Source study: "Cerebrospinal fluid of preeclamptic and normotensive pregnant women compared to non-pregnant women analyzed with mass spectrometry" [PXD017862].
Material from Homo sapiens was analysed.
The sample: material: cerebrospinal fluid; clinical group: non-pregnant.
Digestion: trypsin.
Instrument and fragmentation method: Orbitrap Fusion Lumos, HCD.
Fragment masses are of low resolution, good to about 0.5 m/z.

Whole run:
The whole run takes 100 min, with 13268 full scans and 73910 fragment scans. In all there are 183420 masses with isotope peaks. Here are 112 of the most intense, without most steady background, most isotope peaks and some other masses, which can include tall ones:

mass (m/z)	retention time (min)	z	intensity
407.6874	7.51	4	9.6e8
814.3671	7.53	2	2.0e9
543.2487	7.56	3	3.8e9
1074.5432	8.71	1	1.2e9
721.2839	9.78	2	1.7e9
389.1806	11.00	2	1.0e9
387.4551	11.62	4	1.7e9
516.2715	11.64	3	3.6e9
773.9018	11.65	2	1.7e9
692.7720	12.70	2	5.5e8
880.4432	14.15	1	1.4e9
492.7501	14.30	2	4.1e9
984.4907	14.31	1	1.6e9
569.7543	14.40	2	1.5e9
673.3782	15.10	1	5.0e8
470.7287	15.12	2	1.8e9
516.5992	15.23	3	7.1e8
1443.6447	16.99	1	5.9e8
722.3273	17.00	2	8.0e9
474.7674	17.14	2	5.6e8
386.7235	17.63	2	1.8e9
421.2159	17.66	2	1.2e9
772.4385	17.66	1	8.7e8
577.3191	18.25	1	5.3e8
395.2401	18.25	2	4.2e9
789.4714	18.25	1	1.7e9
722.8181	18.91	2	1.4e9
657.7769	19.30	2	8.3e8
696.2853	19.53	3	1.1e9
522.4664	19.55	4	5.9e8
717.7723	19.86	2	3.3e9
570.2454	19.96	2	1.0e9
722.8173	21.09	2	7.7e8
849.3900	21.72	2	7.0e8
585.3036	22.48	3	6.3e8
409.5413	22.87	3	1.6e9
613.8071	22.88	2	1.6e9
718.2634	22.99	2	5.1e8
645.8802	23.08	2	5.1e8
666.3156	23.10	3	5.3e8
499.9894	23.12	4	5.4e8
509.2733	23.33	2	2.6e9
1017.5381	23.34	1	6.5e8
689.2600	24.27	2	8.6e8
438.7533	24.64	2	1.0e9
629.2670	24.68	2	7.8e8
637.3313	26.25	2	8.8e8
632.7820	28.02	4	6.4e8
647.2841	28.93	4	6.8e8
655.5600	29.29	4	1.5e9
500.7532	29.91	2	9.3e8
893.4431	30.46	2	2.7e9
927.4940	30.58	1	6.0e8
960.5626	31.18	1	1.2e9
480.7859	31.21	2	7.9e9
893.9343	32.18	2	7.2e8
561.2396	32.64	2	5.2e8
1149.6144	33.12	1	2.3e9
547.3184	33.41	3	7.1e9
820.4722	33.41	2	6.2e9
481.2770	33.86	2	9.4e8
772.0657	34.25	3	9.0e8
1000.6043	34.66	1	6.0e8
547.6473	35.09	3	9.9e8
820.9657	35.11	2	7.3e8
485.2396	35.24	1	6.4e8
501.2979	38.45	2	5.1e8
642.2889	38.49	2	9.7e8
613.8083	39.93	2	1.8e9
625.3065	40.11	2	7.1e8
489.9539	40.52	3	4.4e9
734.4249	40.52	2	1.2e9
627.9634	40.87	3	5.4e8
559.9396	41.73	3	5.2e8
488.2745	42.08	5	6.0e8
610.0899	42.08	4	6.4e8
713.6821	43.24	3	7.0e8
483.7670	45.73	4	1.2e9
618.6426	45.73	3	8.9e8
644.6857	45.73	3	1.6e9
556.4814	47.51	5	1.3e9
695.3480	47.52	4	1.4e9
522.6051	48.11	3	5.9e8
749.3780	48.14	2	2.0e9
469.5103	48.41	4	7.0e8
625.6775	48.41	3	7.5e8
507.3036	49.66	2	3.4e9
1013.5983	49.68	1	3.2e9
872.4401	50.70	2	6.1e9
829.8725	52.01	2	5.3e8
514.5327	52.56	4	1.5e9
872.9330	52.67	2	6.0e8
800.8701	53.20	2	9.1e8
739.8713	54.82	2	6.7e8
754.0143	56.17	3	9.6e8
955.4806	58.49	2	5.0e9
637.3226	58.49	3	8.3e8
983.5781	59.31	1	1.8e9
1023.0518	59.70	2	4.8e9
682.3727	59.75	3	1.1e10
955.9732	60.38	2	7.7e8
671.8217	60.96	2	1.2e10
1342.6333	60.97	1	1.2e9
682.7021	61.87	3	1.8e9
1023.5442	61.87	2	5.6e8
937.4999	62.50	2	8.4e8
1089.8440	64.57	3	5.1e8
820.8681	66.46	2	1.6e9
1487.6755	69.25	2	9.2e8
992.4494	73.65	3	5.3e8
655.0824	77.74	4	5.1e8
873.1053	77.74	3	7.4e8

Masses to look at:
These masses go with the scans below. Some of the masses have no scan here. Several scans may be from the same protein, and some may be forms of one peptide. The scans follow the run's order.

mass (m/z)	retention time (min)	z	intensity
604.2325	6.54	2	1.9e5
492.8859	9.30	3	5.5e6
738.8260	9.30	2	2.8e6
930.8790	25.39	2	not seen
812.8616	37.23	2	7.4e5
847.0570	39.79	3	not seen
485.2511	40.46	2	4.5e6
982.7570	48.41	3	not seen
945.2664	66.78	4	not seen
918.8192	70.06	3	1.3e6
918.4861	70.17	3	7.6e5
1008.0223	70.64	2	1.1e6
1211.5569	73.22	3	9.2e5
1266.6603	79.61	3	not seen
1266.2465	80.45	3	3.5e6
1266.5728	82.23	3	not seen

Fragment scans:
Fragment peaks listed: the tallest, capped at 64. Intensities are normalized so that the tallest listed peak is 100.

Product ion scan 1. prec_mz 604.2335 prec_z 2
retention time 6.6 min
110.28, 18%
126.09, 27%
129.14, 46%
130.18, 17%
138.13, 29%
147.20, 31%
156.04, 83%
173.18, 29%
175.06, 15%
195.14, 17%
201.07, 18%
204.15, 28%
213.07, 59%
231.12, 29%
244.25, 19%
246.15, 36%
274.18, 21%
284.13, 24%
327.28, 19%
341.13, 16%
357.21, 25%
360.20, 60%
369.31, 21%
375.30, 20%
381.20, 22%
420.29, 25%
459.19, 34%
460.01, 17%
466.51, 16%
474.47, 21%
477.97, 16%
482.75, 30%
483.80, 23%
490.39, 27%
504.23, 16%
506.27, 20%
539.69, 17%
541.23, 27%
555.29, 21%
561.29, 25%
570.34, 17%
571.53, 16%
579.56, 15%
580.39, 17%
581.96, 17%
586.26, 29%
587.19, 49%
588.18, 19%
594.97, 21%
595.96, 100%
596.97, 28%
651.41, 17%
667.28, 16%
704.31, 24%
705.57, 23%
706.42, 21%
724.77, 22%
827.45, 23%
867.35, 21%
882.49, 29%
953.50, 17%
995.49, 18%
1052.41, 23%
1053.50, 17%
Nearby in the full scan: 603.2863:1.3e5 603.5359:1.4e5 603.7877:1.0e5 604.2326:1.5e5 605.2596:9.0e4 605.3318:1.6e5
Proposed sequence: GGEHC[+57.0215]YYQGH
Probability correct: 99%
Peak annotations:
mz,ion
138.13,y1-H2O+
156.04,y1+
195.14,y2-H2O+
213.07,y2+
244.25,b3+
341.13,y3+
381.20,b4+
482.75,y7++
504.23,y4+
541.23,b5+
667.28,y5+
704.31,b6+
827.45,y6+
867.35,b7+
995.49,b8+
1052.41,b9+
1053.50,b9+ iso1

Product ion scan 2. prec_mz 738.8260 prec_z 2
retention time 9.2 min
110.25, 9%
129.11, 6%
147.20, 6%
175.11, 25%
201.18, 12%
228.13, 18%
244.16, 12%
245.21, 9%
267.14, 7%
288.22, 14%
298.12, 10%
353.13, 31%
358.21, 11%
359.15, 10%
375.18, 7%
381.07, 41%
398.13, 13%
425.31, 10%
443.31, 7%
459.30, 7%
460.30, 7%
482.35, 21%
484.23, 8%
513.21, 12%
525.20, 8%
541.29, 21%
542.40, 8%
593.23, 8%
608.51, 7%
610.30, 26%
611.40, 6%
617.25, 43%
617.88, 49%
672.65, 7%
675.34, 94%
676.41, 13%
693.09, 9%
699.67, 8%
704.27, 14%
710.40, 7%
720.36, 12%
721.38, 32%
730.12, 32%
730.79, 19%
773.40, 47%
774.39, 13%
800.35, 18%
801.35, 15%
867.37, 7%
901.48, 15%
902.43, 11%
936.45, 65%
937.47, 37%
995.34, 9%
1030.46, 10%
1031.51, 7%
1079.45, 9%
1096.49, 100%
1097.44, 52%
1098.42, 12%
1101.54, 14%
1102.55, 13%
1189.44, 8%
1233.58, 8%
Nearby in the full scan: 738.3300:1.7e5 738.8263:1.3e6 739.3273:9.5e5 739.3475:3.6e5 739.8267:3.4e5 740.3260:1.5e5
Compared with scan 1, the neutral mass is about 269.18 Da heavier. Shared peaks include that scan's b3+, b4+, b5+, b6+, b7+ and b8+. Moved by the same mass: that scan's y1+ to 425.31 (y3+ here), y2+ to 482.35 (y4+ here), y3+ to 610.30 (y5+ here), y4+ to 773.40 (y6+ here), y5+ to 936.45 (y7+ here).
Proposed sequence: GGEHC[+57.0215]YYQGHIR
Probability correct: 99%
Peak annotations:
mz,ion
175.11,y1+
244.16,b3+
288.22,y2+
381.07,b4+
425.31,y3+
482.35,y4+
513.21,a5+
541.29,b5+
542.40,b5+ iso1
593.23,y5-NH3+
610.30,y5+
611.40,y5+ iso1
617.25,y9++
704.27,b6+
710.40,y11++
730.12,precursor-H2O++
773.40,y6+
774.39,y6+ iso1
867.37,b7+
936.45,y7+
937.47,y7+ iso1
995.34,b8+
1079.45,y8-NH3+
1096.49,y8+
1097.44,y8+ iso1
1189.44,b10+
1233.58,y9+

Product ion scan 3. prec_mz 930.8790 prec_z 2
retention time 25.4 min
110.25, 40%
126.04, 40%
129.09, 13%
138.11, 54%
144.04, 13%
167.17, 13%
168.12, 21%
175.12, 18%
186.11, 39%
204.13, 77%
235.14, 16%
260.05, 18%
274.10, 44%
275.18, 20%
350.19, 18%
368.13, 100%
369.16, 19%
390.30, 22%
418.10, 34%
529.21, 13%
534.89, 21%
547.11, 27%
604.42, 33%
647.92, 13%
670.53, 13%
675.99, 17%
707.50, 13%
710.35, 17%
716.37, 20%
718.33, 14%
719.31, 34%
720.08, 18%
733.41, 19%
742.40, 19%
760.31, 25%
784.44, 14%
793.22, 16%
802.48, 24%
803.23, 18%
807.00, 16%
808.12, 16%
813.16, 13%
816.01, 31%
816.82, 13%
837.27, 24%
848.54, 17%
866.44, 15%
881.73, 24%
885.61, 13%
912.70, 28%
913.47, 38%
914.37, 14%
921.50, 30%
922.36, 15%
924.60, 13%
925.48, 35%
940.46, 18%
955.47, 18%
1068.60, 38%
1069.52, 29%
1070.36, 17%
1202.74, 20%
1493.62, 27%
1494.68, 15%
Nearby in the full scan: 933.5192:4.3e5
Proposed sequence: VMHPETMNTSGHDFEE
Probability correct: 99%
Peak annotations:
mz,ion
110.25,H immonium
350.19,b3-H2O+
368.13,b3+
369.16,b3+ iso1
719.31,b13++
733.41,y6+
816.01,y14++
921.50,y8+
922.36,y8+ iso1
940.46,b8+
1493.62,y13+
1494.68,y13+ iso1

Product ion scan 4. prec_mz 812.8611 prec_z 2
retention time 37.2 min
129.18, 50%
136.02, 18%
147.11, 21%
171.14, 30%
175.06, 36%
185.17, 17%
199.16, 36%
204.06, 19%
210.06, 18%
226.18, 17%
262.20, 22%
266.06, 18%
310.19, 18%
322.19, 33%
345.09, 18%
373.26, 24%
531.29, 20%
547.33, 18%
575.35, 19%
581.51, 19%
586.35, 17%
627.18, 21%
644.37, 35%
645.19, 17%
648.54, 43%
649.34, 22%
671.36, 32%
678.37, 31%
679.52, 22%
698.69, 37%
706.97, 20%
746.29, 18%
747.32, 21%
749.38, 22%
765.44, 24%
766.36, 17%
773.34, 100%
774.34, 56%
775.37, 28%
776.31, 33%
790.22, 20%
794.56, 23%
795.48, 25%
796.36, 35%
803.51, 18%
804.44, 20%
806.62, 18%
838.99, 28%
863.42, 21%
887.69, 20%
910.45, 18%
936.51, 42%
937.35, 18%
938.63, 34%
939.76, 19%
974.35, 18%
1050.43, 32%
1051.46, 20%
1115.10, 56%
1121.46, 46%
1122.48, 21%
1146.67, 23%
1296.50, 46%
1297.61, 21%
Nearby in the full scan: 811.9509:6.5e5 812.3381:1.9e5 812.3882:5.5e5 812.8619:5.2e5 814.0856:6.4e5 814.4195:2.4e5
Proposed sequence: LGDSMANYPQ[+0.9840]GLDDK
Probability correct: 95%
Peak annotations:
mz,ion
129.18,y1-H2O+
136.02,Y immonium
147.11,y1+
171.14,b2+
262.20,y2+
345.09,a4+
373.26,b4+
547.33,y5+
575.35,b6+
671.36,b7-H2O+
773.34,y7+
774.34,y7+ iso1
936.51,y8+
937.35,y8+ iso1
1050.43,y9+
1051.46,y9+ iso1
1121.46,y10+
1122.48,y10+ iso1

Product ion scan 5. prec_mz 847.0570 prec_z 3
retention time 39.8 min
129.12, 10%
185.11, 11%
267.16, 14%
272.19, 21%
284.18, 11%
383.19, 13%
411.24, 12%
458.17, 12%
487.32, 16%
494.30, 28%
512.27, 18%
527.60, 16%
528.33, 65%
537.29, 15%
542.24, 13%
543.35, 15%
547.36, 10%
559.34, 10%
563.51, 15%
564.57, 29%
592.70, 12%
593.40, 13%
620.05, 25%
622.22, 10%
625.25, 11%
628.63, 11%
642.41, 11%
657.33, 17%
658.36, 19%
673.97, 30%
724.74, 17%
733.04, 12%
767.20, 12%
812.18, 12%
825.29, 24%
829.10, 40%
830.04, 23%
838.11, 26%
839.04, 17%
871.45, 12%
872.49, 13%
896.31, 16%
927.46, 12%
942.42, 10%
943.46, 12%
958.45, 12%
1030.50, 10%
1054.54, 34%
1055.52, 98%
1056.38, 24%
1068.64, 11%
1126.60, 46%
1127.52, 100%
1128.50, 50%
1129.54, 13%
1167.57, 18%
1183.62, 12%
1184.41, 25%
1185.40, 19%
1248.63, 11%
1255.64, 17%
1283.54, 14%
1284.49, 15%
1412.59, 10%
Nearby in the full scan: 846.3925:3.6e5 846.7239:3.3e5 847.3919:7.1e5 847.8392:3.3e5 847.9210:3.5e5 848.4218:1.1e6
Proposed sequence: PSSLPAGC[+57.0215]TGPAC[+57.0215]ARPDGHSAC[+57.0215]RR picked at isotope +1
Probability correct: 35%
Peak annotations:
mz,ion
185.11,b2+
272.19,b3+
528.33,y9++
628.63,b13++
871.45,b9+
958.45,y8+
1055.52,y9+
1056.38,y9+ iso1

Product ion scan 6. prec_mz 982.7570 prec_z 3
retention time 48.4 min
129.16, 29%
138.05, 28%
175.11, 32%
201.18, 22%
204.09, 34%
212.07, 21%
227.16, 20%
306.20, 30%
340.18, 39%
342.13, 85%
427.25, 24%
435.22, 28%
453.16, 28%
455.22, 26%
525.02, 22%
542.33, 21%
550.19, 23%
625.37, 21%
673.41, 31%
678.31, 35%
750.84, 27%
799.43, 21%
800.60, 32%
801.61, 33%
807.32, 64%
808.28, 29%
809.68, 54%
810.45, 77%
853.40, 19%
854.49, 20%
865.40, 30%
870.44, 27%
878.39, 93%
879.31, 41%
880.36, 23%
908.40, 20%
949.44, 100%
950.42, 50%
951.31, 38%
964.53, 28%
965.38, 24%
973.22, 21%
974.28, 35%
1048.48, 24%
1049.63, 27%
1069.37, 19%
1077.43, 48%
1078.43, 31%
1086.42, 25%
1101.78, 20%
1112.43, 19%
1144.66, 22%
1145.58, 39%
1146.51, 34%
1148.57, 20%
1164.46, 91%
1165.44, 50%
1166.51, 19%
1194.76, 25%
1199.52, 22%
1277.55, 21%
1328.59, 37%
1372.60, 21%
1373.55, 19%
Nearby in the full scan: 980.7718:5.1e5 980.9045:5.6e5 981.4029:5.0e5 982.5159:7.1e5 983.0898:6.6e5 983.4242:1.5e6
Proposed sequence: SEPNQTENDALEPEDLSQAAEQDEMR
Probability correct: 99%
Peak annotations:
mz,ion
175.11,y1+
306.20,y2+
435.22,y3+
550.19,y4+
678.31,y5+
807.32,y6+
808.28,y6+ iso1
809.68,y14++
865.40,y15-H2O++
878.39,y7+
879.31,y7+ iso1
949.44,y8+
950.42,y8+ iso1
1069.37,b10-NH3+
1077.43,y9+
1078.43,y9+ iso1
1086.42,b10+
1145.58,y20++
1164.46,y10+
1165.44,y10+ iso1
1199.52,b11+
1277.55,y11+
1328.59,b12+

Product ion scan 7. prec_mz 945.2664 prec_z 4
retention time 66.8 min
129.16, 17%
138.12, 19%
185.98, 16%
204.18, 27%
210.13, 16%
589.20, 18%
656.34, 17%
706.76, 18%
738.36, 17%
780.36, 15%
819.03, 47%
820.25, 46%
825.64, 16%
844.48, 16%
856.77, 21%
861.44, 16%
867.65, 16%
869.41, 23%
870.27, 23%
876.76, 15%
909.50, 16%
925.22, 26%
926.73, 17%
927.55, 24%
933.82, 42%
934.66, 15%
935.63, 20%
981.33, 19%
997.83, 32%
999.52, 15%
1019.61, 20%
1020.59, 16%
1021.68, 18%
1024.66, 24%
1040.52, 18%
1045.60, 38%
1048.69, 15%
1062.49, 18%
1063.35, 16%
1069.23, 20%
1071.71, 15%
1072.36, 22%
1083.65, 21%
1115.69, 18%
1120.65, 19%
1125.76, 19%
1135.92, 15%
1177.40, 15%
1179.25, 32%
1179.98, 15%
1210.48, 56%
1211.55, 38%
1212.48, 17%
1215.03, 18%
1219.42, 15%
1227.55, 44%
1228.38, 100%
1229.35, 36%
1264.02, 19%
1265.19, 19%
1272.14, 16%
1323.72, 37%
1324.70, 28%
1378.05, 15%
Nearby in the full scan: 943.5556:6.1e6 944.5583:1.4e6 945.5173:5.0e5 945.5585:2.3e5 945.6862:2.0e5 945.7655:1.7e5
Proposed sequence: SRLFEFSLDDLPSEFQQVNITPSKFILKPRPK picked at isotope +1
Probability correct: 95%
Peak annotations:
mz,ion
129.16,y1-H2O+
738.36,y6+
780.36,b6+
819.03,b14++ or y21+++
856.77,y22+++
933.82,y16++
997.83,y17++
1135.92,y19++
1179.25,y20++
1210.48,b10+
1211.55,b10+ iso1
1227.55,y21++
1323.72,b11+
1324.70,b11+ iso1

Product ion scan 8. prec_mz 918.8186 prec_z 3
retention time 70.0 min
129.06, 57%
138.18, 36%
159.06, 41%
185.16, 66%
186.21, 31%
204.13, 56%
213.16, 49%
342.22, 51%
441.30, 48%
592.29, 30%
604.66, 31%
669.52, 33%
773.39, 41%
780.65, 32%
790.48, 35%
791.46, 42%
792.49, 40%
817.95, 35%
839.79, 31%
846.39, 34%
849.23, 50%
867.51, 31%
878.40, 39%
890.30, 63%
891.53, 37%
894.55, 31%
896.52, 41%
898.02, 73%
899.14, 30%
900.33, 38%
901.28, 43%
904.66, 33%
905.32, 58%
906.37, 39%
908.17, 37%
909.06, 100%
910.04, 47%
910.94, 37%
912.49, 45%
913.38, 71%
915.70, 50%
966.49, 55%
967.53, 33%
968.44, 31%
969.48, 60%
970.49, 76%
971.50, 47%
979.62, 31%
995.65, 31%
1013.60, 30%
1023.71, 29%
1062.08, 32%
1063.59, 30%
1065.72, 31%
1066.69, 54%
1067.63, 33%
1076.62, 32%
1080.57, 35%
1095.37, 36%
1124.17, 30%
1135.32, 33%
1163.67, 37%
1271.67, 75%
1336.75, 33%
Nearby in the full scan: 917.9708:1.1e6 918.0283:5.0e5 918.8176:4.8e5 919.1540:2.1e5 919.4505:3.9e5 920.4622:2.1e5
Proposed sequence: VLTGN[+0.9840]PRLDLQEINNWVQAQ[+0.9840]MKGK
Probability correct: 50%
Close rivals: VLTGNPRLDLQEINNWVQAQ[+0.9840]MKGK picked at isotope +1 (prob. 15%); VLTGN[+0.9840]PRLDLQEINNWVQ[+0.9840]AQMKGK (prob. 5%)
Peak annotations, taking the likeliest candidate:
mz,ion
129.06,y1-H2O+
159.06,W immonium
185.16,a2+
204.13,y2+
213.16,b2+
592.29,y5+
669.52,b12++
791.46,y7+
839.79,b15++
890.30,y8+
894.55,y15++
1063.59,b10-NH3+
1076.62,y9+
1080.57,b10+
1135.32,y19++
1271.67,y22++

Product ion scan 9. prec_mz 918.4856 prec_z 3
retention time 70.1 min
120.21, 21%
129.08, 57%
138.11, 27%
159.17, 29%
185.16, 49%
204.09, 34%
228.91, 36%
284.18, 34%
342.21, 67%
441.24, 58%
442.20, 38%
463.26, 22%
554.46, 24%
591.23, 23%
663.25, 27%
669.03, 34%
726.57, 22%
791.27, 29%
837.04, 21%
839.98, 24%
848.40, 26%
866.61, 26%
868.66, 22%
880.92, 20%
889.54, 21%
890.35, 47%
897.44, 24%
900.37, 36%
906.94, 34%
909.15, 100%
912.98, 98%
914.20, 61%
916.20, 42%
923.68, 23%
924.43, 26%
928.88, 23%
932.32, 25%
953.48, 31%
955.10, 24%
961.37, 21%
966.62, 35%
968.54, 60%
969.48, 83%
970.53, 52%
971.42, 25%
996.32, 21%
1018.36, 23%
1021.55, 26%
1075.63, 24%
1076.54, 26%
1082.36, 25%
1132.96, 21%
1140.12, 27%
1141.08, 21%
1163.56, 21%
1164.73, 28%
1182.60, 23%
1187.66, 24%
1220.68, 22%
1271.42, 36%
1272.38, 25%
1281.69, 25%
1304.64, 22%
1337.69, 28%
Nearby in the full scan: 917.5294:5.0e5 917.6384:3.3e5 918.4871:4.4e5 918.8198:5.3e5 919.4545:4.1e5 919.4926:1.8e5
Proposed sequence: VLTGNPRLDLQEINNWVQAQ[+0.9840]MKGK
Probability correct: 35%
Close rivals: VLTGNPRLDLQEINNWVQ[+0.9840]AQMKGK (prob. 20%); VLTGNPRLDLQ[+0.9840]EINNWVQAQMKGK (prob. 10%); VLTGNPRLDLQEINN[+0.9840]WVQAQMKGK (prob. 10%)
Same sequence; the site is what is uncertain.
Peak annotations, taking the likeliest candidate:
mz,ion
129.08,y1-H2O+
159.17,W immonium
185.16,a2+
204.09,y2+
463.26,y4+
663.25,y6+
669.03,b12++
791.27,y7+
890.35,y8+
923.68,b16-H2O++
932.32,b16++
966.62,b9+
1076.54,y9+
1220.68,y21++
1271.42,y22++
1304.64,y11+

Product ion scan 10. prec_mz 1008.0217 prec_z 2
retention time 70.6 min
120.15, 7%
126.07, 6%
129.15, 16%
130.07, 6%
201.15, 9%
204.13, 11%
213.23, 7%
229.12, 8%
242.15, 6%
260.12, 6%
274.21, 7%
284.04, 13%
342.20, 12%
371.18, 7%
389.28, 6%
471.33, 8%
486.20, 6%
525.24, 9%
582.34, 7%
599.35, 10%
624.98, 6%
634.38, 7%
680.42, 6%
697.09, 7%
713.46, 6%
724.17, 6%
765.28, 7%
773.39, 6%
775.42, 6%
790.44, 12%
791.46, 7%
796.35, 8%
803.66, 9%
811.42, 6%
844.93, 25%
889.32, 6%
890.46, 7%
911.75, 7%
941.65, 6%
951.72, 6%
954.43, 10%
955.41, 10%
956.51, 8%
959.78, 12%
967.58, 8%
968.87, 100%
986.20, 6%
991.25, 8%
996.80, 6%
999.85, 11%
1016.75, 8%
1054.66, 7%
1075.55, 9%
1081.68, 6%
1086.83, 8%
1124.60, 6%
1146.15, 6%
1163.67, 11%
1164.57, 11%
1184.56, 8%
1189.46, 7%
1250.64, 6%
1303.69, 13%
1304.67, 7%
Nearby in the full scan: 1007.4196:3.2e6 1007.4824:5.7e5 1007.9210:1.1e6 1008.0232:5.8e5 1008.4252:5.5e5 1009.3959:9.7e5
Proposed sequence: LDLQEINNWVQAQMKGK
Probability correct: 99%
Peak annotations:
mz,ion
129.15,y1-H2O+
201.15,a2+
204.13,y2+
229.12,b2+
342.20,b3+
582.34,b5-NH3+
599.35,b5+
790.44,y7+
791.46,y7+ iso1
951.72,y16++
999.85,precursor-NH3++
1075.55,y9+
1303.69,y11+
1304.67,y11+ iso1

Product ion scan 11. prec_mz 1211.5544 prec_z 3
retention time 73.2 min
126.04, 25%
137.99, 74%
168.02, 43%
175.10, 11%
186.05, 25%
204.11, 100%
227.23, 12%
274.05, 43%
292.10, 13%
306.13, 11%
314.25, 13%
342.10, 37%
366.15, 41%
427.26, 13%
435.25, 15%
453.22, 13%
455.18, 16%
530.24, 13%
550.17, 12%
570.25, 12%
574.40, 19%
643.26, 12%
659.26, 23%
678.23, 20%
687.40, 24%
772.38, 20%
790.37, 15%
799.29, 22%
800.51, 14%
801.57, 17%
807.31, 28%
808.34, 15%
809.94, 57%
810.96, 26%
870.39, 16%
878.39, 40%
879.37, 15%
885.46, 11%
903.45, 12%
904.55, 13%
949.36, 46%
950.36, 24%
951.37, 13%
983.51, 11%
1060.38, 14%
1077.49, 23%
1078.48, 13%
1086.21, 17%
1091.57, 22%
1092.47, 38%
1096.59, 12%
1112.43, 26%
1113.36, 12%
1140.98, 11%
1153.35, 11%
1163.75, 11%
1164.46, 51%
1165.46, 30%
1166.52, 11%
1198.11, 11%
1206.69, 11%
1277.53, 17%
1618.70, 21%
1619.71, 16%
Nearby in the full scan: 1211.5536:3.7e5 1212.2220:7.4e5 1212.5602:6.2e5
Against scan 6, this peptide measures about 686.39 Da heavier. Recurring here: that scan's y5+, y6+, y7+, y8+, y9+, y10+, y11+ and y14++.
Proposed sequence: FLAELLSEPNQTENDALEPEDLSQAAEQDEMR
Probability correct: 90%
Peak annotations:
mz,ion
175.10,y1+
306.13,y2+
314.25,b3-H2O+
435.25,y3+
550.17,y4+
574.40,b5+
678.23,y5+
687.40,b6+
790.37,y6-NH3+
807.31,y6+
808.34,y6+ iso1
809.94,y14++
878.39,y7+
879.37,y7+ iso1
885.46,b8-H2O+
903.45,b8+
949.36,y8+
950.36,y8+ iso1
1060.38,y9-NH3+
1077.49,y9+
1078.48,y9+ iso1
1096.59,b10-H2O+
1164.46,y10+
1165.46,y10+ iso1
1277.53,y11+
1618.70,y14+
1619.71,y14+ iso1

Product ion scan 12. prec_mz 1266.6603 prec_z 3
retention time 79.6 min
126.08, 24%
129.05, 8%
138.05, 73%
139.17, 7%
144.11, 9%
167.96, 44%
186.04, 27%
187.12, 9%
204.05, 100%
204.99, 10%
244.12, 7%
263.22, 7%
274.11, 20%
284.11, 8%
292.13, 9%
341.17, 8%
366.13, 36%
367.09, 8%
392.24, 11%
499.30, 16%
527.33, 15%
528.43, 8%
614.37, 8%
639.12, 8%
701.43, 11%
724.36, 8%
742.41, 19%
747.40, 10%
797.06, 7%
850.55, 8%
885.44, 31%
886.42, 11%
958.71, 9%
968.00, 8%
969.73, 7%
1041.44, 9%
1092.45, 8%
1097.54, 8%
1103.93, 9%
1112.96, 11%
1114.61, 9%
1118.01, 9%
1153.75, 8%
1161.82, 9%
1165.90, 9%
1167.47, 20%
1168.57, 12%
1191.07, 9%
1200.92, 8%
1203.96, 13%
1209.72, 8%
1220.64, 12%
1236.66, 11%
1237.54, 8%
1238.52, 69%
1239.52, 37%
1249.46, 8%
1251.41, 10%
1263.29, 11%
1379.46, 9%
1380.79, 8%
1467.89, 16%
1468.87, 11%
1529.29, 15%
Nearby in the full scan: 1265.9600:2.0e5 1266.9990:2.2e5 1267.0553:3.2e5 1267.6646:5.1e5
Proposed sequence: SPVGWSQPSDPLELVMTGAYSKPTLSALPSPLVTSGK
Probability correct: 90%
Peak annotations:
mz,ion
129.05,y1-H2O+
204.05,y2+
274.11,y3-NH3+
284.11,b3+
341.17,b4+
392.24,y4+
499.30,a5+
527.33,b5+
614.37,b6+
701.43,y7+
724.36,b7-H2O+
742.41,b7+
747.40,b14++
797.06,b15++
885.44,y9+
886.42,y9+ iso1
968.00,b19-H2O++
1041.44,b10+
1103.93,y22++
1200.92,y24-H2O++
1209.72,y24++
1379.46,y27++
1380.79,b13+
1467.89,y15+
1468.87,y15+ iso1
1529.29,y30++

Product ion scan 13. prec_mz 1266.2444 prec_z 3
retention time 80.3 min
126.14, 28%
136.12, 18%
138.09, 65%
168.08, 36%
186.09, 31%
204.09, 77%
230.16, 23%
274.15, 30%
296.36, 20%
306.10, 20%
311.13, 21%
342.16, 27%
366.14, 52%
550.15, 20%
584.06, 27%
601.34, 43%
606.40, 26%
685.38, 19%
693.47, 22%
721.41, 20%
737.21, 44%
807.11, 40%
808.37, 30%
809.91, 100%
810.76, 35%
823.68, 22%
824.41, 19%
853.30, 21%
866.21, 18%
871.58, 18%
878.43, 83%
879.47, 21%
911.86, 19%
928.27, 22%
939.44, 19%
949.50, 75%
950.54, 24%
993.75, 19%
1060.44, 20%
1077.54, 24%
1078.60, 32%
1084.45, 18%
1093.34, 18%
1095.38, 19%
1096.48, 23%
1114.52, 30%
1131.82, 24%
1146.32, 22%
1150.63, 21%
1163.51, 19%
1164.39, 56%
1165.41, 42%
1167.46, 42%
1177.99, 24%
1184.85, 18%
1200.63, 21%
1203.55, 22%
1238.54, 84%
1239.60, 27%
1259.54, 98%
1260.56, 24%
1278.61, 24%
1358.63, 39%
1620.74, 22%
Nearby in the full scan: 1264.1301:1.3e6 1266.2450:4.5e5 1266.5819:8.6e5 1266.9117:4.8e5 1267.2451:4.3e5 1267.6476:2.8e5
Proposed sequence: YFLAELLSEPNQTENDALEPEDLSQAAEQDEMR picked at isotope +1
Probability correct: 80%
Peak annotations:
mz,ion
136.12,Y immonium
306.10,y2+
311.13,b2+
550.15,y4+
737.21,b6+
807.11,y6+
809.91,y14++
878.43,y7+
879.47,y7+ iso1
949.50,y8+
950.54,y8+ iso1
1060.44,y9-NH3+
1077.54,y9+
1146.32,y10-H2O+
1163.51,b10+
1164.39,y10+
1165.41,y10+ iso1

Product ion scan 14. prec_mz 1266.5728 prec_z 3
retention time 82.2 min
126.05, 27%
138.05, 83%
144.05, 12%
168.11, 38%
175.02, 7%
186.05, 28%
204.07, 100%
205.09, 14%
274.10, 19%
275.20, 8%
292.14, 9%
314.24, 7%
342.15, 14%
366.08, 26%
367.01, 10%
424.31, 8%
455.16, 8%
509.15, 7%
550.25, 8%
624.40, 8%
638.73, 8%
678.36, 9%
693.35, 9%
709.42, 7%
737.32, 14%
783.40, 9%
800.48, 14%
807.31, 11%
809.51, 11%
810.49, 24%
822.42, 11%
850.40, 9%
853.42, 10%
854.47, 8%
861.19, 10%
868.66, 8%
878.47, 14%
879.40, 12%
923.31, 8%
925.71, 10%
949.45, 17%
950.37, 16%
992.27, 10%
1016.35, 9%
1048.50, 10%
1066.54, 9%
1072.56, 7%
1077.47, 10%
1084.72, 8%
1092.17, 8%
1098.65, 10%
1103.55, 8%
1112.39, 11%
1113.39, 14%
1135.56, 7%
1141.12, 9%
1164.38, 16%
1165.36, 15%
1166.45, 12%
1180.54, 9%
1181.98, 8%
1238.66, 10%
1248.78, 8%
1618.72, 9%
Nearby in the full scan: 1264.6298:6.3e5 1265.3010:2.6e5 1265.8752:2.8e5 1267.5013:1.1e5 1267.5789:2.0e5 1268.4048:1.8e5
Proposed sequence: YFLAELLSEPN[+0.9840]QTENDALEPEDLSQAAEQDEMR picked at isotope +1
Probability correct: 70%
Close rivals: YFLAELLSEPNQ[+0.9840]TENDALEPEDLSQAAEQDEMR picked at isotope +1 (prob. 20%)
Peak annotations, taking the likeliest candidate:
mz,ion
175.02,y1+
424.31,b3+
550.25,y4+
624.40,b5+
678.36,y5+
709.42,a6+
737.32,b6+
807.31,y6+
822.42,a7+
850.40,b7+
878.47,y7+
949.45,y8+
1048.50,b9-H2O+
1066.54,b9+
1077.47,y9+
1135.56,a10+
1164.38,y10+
1618.72,y14+

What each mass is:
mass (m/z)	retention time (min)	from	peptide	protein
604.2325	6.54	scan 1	GGEHC[+57.0215]YYQGH	ADAM22
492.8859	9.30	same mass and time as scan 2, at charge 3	GGEHC[+57.0215]YYQGHIR	ADAM22
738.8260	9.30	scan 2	GGEHC[+57.0215]YYQGHIR	ADAM22
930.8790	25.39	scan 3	VMHPETMNTSGHDFEE	SERPINI1
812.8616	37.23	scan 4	LGDSMANYPQ[+0.9840]GLDDK	NRN1
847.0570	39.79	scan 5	PSSLPAGC[+57.0215]TGPAC[+57.0215]ARPDGHSAC[+57.0215]RR picked at isotope +1 (only a guess)	-
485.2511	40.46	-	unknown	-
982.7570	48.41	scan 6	SEPNQTENDALEPEDLSQAAEQDEMR	SST
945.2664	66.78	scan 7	SRLFEFSLDDLPSEFQQVNITPSKFILKPRPK picked at isotope +1	ADAM22
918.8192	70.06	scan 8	VLTGN[+0.9840]PRLDLQEINNWVQAQ[+0.9840]MKGK (uncertain)	SERPINF1, if the peptide is right
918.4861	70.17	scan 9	VLTGNPRLDLQEINNWVQAQ[+0.9840]MKGK (only a guess)	SERPINF1, if the peptide is right
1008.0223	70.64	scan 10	LDLQEINNWVQAQMKGK	SERPINF1
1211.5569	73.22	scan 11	FLAELLSEPNQTENDALEPEDLSQAAEQDEMR	SST
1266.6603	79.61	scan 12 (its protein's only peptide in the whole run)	SPVGWSQPSDPLELVMTGAYSKPTLSALPSPLVTSGK	LILRB4 (rests on one peptide)
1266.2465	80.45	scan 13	YFLAELLSEPNQTENDALEPEDLSQAAEQDEMR picked at isotope +1 (uncertain)	SST, if the peptide is right
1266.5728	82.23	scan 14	YFLAELLSEPN[+0.9840]QTENDALEPEDLSQAAEQDEMR picked at isotope +1 (uncertain)	SST

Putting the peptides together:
- Scans 1, 2 and 7: 3 peptides of Disintegrin and metalloproteinase domain-containing protein 22 (ADAM22, Q9P0K1). These scans cover residues 131-142 and 190-221 of its 906 residues.
- Scans 6, 11 and 14: 3 peptides of Somatostatin (SST, P61278). These scans cover residues 51-83 of its 116 residues. Scan 13 may belong here too.